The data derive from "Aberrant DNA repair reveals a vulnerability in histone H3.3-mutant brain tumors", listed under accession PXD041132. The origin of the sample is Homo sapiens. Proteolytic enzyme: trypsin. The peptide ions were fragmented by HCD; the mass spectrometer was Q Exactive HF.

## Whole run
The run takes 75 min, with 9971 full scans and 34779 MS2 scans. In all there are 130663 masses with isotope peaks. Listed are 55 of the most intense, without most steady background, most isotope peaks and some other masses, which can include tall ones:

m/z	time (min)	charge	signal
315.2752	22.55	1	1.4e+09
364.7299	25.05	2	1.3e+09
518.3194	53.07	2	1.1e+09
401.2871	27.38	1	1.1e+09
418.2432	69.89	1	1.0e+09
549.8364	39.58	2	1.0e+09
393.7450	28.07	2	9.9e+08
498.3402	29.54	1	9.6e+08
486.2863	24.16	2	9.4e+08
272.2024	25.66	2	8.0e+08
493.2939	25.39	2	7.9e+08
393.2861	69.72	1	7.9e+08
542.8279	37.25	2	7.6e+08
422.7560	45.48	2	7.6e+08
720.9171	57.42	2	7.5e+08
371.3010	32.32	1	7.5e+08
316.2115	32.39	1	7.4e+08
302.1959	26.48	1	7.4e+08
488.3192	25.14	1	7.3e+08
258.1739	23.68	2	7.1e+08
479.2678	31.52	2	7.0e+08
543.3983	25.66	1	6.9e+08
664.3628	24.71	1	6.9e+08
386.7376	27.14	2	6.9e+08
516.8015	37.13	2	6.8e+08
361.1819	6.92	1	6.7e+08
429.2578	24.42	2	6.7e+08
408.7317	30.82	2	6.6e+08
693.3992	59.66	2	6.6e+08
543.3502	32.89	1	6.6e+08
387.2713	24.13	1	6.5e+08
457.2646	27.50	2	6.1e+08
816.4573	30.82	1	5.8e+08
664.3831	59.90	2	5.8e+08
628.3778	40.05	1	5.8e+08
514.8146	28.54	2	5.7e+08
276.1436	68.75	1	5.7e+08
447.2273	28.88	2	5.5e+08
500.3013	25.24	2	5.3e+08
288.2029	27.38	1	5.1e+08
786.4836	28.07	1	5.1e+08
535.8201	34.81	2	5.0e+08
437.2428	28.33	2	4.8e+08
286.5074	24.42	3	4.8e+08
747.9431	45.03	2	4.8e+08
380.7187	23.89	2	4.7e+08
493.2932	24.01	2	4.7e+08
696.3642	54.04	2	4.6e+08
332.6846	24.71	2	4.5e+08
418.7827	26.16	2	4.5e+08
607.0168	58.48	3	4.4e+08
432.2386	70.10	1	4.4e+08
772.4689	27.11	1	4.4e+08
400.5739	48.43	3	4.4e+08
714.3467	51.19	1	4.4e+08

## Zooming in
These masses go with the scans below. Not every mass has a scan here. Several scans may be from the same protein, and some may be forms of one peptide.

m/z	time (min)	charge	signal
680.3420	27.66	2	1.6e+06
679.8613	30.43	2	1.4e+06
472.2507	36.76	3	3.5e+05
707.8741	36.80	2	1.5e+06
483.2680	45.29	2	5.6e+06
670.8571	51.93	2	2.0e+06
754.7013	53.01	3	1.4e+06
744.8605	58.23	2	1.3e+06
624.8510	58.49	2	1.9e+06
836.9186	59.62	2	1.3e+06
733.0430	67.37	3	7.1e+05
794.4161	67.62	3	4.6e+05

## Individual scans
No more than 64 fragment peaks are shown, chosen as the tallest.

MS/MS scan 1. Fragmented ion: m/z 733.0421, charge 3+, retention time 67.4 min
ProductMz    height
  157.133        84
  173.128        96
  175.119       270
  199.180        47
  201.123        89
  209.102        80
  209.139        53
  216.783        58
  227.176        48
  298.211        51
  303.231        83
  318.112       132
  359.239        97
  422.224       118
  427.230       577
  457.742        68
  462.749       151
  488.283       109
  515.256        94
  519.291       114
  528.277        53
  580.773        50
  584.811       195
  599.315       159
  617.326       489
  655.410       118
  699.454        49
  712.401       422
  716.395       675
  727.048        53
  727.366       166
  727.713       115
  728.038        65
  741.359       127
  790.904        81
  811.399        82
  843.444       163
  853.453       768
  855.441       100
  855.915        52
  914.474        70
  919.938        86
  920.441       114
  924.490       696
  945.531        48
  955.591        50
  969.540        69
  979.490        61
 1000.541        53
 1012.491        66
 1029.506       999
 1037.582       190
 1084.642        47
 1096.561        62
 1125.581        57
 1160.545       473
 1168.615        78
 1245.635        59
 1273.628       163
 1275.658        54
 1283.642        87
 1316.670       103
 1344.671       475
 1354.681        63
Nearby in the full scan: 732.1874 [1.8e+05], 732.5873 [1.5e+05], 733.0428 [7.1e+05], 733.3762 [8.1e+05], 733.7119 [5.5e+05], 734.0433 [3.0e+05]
Rank 1: RLEEALMADMLAHVEELAR
How sure: 0.99
Fragment assignments: y1 at 175.119; int. AH at 209.102; int. MAD at 318.112; y3 at 359.239; b7++ at 422.224; y7++ at 427.230; b8++ at 457.742; y8++ at 462.749; y4 at 488.283; b9++ at 515.256; y9++ at 519.291; b4 at 528.277; b10++ at 580.773; y10++ at 584.811; b5 at 599.315; y5 at 617.326; b6 at 712.401; y6 at 716.395; precursor-NH3+++ at 727.366; b13++ at 741.359; b14++ at 790.904; b7 at 843.444; y7 at 853.453; b8 at 914.474; b16++ at 919.938; b16++ isotope at 920.441; y8 at 924.490; b9 at 1029.506; y9 at 1037.582; b10 at 1160.545; y10 at 1168.615; a11 at 1245.635; b11 at 1273.628; y11 at 1283.642; a12 at 1316.670; b12 at 1344.671; y12 at 1354.681

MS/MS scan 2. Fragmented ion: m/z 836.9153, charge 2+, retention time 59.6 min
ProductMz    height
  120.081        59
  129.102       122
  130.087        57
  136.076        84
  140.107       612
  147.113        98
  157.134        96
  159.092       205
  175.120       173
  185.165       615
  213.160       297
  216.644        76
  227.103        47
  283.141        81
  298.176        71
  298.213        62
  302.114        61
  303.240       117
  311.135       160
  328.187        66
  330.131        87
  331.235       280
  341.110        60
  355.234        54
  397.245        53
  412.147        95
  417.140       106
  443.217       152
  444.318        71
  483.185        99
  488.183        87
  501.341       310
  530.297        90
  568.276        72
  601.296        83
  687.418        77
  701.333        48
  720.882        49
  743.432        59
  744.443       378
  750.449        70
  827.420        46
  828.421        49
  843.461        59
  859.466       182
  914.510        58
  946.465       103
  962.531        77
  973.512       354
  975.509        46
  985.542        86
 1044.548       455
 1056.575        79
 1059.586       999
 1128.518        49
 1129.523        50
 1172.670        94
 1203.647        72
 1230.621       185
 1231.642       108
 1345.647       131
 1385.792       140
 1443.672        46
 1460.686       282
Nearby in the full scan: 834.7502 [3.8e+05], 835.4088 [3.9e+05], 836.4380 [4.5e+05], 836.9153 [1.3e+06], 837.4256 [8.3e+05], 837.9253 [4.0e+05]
Rank 1: IVDDWANDGWGLK[+56.0262]K
How sure: 0.90
Fragment assignments: y1-H2O at 129.102; y1-NH3 at 130.087; y1 at 147.113; Imm-W at 159.092; a2 at 185.165; b2 at 213.160; int. LK[+56.0262] at 298.213; int. DW at 302.114; b3 at 328.187; int. VDD at 330.131; y2 at 331.235; int. GLK[+56.0262] at 355.234; int. DDW at 417.140; b4 at 443.217; y3 at 444.318; y4 at 501.341; y5 at 687.418; y6 at 744.443; y7 at 859.466; y8 at 973.512; y9 at 1044.548; y10 at 1230.621; y11 at 1345.647; y12 at 1460.686

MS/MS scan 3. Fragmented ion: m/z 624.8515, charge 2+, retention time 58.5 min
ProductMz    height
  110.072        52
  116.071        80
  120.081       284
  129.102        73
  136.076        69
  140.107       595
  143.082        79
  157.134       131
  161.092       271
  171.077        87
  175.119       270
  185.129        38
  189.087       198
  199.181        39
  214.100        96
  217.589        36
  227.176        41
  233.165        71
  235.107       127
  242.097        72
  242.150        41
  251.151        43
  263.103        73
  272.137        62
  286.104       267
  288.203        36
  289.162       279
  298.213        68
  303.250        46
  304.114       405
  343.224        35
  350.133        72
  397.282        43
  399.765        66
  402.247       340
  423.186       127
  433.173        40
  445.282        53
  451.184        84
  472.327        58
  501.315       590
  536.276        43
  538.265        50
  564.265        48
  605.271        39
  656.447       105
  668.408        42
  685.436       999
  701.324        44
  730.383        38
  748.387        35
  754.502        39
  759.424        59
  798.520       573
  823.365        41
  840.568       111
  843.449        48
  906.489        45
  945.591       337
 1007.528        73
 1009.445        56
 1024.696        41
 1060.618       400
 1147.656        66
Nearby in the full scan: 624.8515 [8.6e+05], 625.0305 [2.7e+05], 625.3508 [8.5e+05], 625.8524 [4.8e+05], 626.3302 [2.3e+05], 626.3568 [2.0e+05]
Rank 1: TSDFLK[+56.0262]VLNR
How sure: 0.90
Fragment assignments: Imm-F at 120.081; a2 at 161.092; b2-H2O at 171.077; y1 at 175.119; b2 at 189.087; int. DF-CO at 235.107; int. DF at 263.103; y2-NH3 at 272.137; b3-H2O at 286.104; y2 at 289.162; int. LK[+56.0262] at 298.213; b3 at 304.114; y5++ at 343.224; int. SDF at 350.133; int. LK[+56.0262]V at 397.282; y6++ at 399.765; y3 at 402.247; a4 at 423.186; b4-H2O at 433.173; int. FLK[+56.0262] at 445.282; b4 at 451.184; y4 at 501.315; a5 at 536.276; b5 at 564.265; y5-NH3 at 668.408; y5 at 685.436; b6-H2O at 730.383; b6 at 748.387; y6 at 798.520; y7 at 945.591; y8 at 1060.618; y9 at 1147.656

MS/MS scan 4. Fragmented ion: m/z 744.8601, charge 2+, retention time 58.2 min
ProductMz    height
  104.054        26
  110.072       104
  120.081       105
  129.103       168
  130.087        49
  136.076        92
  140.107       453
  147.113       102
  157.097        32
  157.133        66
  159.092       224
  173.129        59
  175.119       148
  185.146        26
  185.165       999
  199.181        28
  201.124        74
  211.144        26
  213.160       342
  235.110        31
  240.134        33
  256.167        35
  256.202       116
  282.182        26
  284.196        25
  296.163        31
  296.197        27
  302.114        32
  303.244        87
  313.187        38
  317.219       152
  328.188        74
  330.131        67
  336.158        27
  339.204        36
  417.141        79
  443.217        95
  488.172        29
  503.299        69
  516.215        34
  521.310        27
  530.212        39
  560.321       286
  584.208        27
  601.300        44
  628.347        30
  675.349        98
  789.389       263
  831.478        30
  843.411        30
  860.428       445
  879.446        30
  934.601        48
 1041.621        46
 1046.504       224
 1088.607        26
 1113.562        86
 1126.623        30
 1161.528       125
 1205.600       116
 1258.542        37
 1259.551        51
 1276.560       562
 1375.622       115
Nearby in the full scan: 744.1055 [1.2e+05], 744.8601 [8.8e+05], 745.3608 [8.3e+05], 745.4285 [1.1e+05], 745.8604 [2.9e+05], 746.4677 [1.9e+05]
Against scan 2, the neutral mass is about 184.11 Da lighter. The peaks in common include that scan's b2, b3, b4 and y1. Moved by the same mass: that scan's y5 to 503.299 (y4 here), y6 to 560.321 (y5 here), y7 to 675.349 (y6 here), y8 to 789.389 (y7 here), y9 to 860.428 (y8 here).
Rank 1: IVDDWANDGWGLK
How sure: 0.99
Fragment assignments: y1-H2O at 129.103; y1-NH3 at 130.087; y1 at 147.113; Imm-W at 159.092; a2 at 185.165; b2 at 213.160; int. DW at 302.114; y3 at 317.219; b3 at 328.188; int. VDD at 330.131; int. DDW at 417.141; b4 at 443.217; y4 at 503.299; y5 at 560.321; y6 at 675.349; y7 at 789.389; y8-NH3 at 843.411; y8 at 860.428; y9 at 1046.504; y10 at 1161.528; y11-H2O at 1258.542; y11-NH3 at 1259.551; y11 at 1276.560; y12 at 1375.622

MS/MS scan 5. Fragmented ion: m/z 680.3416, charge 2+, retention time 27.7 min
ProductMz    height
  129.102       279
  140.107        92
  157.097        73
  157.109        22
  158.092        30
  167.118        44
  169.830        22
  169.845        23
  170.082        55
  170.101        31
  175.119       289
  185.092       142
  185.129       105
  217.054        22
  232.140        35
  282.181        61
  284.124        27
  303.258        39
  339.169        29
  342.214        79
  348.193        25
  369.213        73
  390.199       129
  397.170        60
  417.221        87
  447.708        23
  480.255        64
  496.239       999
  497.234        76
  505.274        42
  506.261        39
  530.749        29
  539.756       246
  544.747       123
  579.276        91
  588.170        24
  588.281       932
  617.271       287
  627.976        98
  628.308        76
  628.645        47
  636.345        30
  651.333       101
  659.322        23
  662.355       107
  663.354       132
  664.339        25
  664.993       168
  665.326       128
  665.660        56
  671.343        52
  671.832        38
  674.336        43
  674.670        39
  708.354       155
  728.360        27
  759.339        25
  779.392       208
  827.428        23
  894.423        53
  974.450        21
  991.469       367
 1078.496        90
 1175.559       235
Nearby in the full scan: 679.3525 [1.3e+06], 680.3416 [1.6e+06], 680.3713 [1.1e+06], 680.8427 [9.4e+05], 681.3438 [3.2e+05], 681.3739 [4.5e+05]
Rank 1: K[+56.0262]PSPDAGPHGQGR
How sure: 0.80
Also possible: [+56.0262]-KPSPDAGPHGQGR - 0.05
These differ only in where the modification sits.
Fragment assignments for the first candidate: int. PS-CO at 157.097; y1-H2O at 157.109; y1-NH3 at 158.092; y1 at 175.119; int. PS at 185.092; y2 at 232.140; b2 at 282.181; int. PDA at 284.124; b3 at 369.213; y8++ at 390.199; int. PSPD at 397.170; y4 at 417.221; y9++ at 447.708; y10++ at 496.239; y11-H2O++ at 530.749; y11++ at 539.756; y12-H2O++ at 579.276; y12++ at 588.281; y6 at 651.333; precursor-H2O++ at 671.343; precursor-NH3++ at 671.832; y7 at 708.354; y8 at 779.392; y9 at 894.423; y10-NH3 at 974.450; y10 at 991.469; y11 at 1078.496; y12 at 1175.559

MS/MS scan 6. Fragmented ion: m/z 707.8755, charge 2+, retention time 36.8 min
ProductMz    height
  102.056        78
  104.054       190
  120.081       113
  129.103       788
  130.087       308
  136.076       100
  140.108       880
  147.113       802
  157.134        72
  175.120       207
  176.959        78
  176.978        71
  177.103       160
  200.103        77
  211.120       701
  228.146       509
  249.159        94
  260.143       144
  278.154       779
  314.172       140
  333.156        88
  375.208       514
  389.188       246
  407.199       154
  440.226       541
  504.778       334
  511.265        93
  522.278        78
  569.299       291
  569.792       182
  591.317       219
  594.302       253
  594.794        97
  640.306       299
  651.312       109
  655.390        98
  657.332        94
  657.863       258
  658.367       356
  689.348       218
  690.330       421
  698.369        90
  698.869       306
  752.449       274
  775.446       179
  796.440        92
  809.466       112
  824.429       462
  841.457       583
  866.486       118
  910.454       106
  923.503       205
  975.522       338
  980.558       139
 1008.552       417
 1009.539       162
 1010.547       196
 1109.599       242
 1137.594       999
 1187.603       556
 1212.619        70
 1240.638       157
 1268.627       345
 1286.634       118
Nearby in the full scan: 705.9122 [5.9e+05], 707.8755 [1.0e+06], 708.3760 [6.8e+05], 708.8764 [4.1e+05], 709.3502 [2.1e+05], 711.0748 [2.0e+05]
Rank 1: ARPDAEK[+56.0262]K[+56.0262]EMK
How sure: 0.90
Fragment assignments: Imm-E at 102.056; Imm-M at 104.054; y1-H2O at 129.103; y1-NH3 at 130.087; y1 at 147.113; b2-NH3 at 211.120; b2 at 228.146; y2-H2O at 260.143; y2 at 278.154; int. EK[+56.0262] at 314.172; y3-H2O at 389.188; y3 at 407.199; b4 at 440.226; b8++ at 504.778; b5 at 511.265; b9++ at 569.299; y4 at 591.317; y9++ at 594.302; b6 at 640.306; precursor-H2O++ at 698.869; y5 at 775.446; b7 at 824.429; y7 at 975.522; a8 at 980.558; b8 at 1008.552; a9 at 1109.599; b9 at 1137.594; y9 at 1187.603; a10 at 1240.638; b10 at 1268.627

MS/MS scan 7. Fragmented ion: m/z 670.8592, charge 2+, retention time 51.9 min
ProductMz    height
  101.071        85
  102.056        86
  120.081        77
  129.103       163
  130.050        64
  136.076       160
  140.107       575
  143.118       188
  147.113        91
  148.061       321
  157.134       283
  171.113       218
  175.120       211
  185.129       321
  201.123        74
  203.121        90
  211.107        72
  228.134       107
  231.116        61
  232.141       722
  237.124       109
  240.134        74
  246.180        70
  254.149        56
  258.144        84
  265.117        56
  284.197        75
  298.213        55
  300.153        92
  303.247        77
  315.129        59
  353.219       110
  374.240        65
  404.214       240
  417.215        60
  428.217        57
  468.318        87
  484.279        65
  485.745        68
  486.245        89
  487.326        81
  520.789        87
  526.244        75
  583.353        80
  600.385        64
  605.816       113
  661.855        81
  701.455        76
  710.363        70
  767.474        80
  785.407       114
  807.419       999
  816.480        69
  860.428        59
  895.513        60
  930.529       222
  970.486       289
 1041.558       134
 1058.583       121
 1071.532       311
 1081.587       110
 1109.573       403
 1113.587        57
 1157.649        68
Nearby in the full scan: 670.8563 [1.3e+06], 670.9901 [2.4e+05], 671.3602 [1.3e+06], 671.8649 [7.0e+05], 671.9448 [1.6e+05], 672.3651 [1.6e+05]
Rank 1: LGVTYPK[+56.0262]GMYR
How sure: 0.90
Fragment assignments: Imm-Y at 136.076; a2 at 143.118; b2 at 171.113; y1 at 175.120; int. GVT-H2O at 240.134; int. GVT at 258.144; b4-H2O at 353.219; y6++ at 404.214; y7++ at 485.745; y4 at 526.244; precursor-H2O++ at 661.855; y5 at 710.363; y6 at 807.419; y7 at 970.486; y8 at 1071.532

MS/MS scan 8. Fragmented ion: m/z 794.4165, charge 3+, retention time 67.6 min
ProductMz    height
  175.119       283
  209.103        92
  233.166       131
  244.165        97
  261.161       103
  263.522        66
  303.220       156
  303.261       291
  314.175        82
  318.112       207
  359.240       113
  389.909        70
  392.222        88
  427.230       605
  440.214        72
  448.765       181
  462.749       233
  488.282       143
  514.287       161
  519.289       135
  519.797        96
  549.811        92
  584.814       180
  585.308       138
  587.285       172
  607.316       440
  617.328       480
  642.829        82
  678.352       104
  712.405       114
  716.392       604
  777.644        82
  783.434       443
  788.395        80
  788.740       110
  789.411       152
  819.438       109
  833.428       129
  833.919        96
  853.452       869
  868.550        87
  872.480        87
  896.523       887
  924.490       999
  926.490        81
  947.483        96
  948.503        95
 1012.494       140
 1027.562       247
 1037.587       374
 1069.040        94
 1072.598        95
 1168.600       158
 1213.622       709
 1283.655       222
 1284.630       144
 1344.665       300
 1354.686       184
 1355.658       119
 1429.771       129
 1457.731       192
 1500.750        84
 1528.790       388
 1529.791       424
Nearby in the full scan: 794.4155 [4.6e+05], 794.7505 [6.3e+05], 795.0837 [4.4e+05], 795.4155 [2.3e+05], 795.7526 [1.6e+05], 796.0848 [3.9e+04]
Relative to scan 1, the neutral mass is about 184.12 Da heavier. The peaks in common include scan 1's y8, y8++, y9, y9++, y10, y10++, y11 and y12. Shifted by that mass, divided by the ion's charge: scan 1's b4 to 712.405 (b5 here), b5 to 783.434 (b6 here), b6 to 896.523 (b7 here), b7 to 1027.562 (b8 here), b7++ to 514.287 (b8++ here).
Rank 1: K[+56.0262]RLEEALMADMLAHVEELAR
How sure: 0.70
Also possible: [+56.0262]-KRLEEALMADMLAHVEELAR - 0.10
These differ only in where the modification sits.
Fragment assignments for the first candidate: y1 at 175.119; int. AH at 209.103; int. MAD at 318.112; y3 at 359.240; b6++ at 392.222; y7++ at 427.230; b7++ at 448.765; y8++ at 462.749; y4 at 488.282; b8++ at 514.287; y9++ at 519.289; b9++ at 549.811; y10++ at 584.814; b10++ at 607.316; y5 at 617.328; b5 at 712.405; y6 at 716.392; b6 at 783.434; precursor-NH3+++ at 788.740; b14++ at 833.428; y7 at 853.452; b7 at 896.523; y8 at 924.490; b16++ at 947.483; y18-NH3++ at 1012.494; b8 at 1027.562; y9 at 1037.587; y10 at 1168.600; b10 at 1213.622; y11 at 1283.655; b11 at 1344.665; y12 at 1354.686; b12 at 1457.731; b13 at 1528.790; b13 isotope at 1529.791

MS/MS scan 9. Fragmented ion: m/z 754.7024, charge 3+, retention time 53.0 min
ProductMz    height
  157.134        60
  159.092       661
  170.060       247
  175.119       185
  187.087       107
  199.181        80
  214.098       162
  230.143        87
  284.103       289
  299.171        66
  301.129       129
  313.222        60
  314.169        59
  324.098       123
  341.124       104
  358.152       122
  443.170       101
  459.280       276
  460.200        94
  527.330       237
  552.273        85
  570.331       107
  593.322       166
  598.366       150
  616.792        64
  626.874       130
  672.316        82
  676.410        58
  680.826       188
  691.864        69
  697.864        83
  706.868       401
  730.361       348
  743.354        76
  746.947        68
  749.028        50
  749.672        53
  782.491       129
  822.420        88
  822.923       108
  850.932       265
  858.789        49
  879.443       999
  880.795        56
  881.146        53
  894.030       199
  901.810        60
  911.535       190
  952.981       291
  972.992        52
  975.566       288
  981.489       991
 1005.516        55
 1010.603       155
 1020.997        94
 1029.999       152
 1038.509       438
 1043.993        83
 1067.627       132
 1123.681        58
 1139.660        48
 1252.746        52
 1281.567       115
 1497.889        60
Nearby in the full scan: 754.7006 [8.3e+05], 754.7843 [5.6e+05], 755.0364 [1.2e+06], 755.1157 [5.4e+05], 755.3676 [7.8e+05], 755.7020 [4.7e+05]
Rank 1: WNGFGGK[+56.0262]VQEGETIEDGARR
How sure: 0.90
Fragment assignments: Imm-W at 159.092; y1 at 175.119; y4++ at 230.143; b2-NH3 at 284.103; int. GGK[+56.0262] at 299.171; b2 at 301.129; b3-NH3 at 341.124; b3 at 358.152; y4 at 459.280; y10++ at 552.273; y11++ at 616.792; y12-NH3++ at 672.316; y12++ at 680.826; y13++ at 730.361; precursor-NH3+++ at 749.028; y14++ at 822.420; y14++ isotope at 822.923; y15++ at 850.932; y16++ at 879.443; y17++ at 952.981; y18++ at 981.489; y19-NH3++ at 1029.999; y19++ at 1038.509

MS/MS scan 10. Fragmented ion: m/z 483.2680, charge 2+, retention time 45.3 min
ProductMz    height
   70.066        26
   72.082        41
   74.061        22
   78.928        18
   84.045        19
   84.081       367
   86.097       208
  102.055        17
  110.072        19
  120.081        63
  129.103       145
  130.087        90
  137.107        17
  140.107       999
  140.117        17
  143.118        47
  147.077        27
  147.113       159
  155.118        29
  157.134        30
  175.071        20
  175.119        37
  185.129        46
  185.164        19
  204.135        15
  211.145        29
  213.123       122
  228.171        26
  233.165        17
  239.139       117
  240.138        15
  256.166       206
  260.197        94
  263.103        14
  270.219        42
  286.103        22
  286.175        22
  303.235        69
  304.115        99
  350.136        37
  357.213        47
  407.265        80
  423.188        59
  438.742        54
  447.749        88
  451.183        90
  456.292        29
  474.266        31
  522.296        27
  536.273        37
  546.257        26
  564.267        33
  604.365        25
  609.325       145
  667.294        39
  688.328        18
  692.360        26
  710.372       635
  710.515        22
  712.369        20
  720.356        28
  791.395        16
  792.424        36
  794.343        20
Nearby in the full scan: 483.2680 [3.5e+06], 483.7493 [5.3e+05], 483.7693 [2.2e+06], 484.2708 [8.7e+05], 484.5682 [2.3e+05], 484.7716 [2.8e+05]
Rank 1: AK[+56.0262]TSDFLK
How sure: 0.90
Fragment assignments: Imm-T at 74.061; Imm-K-NH3 at 84.081; Imm-L/I at 86.097; Imm-F at 120.081; y1-H2O at 129.103; y1-NH3 at 130.087; y1 at 147.113; a2 at 228.171; b2-NH3 at 239.139; b2 at 256.166; y2 at 260.197; int. DF at 263.103; int. TSD-H2O at 286.103; int. K[+56.0262]T at 286.175; int. TSD at 304.115; int. SDF at 350.136; b3 at 357.213; y3 at 407.265; y7-H2O++ at 438.742; y7++ at 447.749; int. TSDF at 451.183; precursor-H2O++ at 474.266; y4 at 522.296; y5 at 609.325; b6-H2O at 688.328; y6-H2O at 692.360; y6 at 710.372

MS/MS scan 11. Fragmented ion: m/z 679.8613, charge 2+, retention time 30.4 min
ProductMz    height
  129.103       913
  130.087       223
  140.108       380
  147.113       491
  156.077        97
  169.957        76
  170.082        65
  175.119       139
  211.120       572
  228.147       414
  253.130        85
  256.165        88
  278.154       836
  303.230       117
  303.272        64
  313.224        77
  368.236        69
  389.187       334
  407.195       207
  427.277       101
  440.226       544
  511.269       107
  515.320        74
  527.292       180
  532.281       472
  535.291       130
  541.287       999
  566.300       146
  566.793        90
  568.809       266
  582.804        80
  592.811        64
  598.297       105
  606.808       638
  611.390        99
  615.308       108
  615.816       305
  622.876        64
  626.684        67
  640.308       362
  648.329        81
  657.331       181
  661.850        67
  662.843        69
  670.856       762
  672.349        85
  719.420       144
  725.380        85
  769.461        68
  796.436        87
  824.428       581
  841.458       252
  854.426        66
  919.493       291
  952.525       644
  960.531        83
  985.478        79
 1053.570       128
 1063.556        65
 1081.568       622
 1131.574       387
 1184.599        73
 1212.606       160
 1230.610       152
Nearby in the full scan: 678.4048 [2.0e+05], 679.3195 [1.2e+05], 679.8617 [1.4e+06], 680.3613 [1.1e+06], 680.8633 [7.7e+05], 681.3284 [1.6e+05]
Against scan 6, the neutral mass is about 56.03 Da lighter. The peaks in common include scan 6's b2, b4, b5, b6, b7, y1, y2 and y3. Shifted by that mass, divided by the ion's charge: that scan's b8 to 952.525, b9 to 1081.568, b9++ to 541.287, b10 to 1212.606, y4 to 535.291.
Rank 1: ARPDAEK[+56.0262]KEMK
How sure: 0.90
Fragment assignments: y1-H2O at 129.103; y1-NH3 at 130.087; y1 at 147.113; b2-NH3 at 211.120; b2 at 228.147; y2 at 278.154; int. K[+56.0262]K at 313.224; y3-H2O at 389.187; y3 at 407.195; b4 at 440.226; b5 at 511.269; b9-H2O++ at 532.281; y4 at 535.291; b9++ at 541.287; b10-NH3++ at 598.297; b10++ at 606.808; b6 at 640.308; precursor-H2O++ at 670.856; y5 at 719.420; a7 at 796.436; b7 at 824.428; y7 at 919.493; b8 at 952.525; a9 at 1053.570; b9-H2O at 1063.556; b9 at 1081.568; y9 at 1131.574; b10 at 1212.606

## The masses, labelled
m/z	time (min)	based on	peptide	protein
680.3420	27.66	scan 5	K[+56.0262]PSPDAGPHGQGR (site uncertain)	RCN3
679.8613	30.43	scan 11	ARPDAEK[+56.0262]KEMK	ARPC2
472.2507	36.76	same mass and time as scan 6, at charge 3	ARPDAEK[+56.0262]K[+56.0262]EMK	ARPC2
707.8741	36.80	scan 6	ARPDAEK[+56.0262]K[+56.0262]EMK	ARPC2
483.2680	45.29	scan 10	AK[+56.0262]TSDFLK	ARPC2
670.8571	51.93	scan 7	LGVTYPK[+56.0262]GMYR	UAP1L1
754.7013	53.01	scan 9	WNGFGGK[+56.0262]VQEGETIEDGARR	NUDT1
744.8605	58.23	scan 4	IVDDWANDGWGLK	CANX
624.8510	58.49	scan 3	TSDFLK[+56.0262]VLNR	ARPC2
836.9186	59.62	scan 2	IVDDWANDGWGLK[+56.0262]K	CANX
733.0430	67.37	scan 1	RLEEALMADMLAHVEELAR	MBD3
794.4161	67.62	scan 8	K[+56.0262]RLEEALMADMLAHVEELAR (site uncertain)	MBD3

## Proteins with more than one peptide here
- Scans 1 and 8: 2 peptides of Methyl-CpG-binding domain protein 3 (MBD3, O95983). These scans cover residues 237-256 of its 291 residues.
- Scans 2 and 4: 2 peptides of Calnexin (CANX, P27824). These scans cover residues 446-459 of its 592 residues.
- Scans 3, 6, 10 and 11: 3 peptides of Actin-related protein 2/3 complex subunit 2 (ARPC2, O15144). These scans cover residues 268-290 of its 300 residues.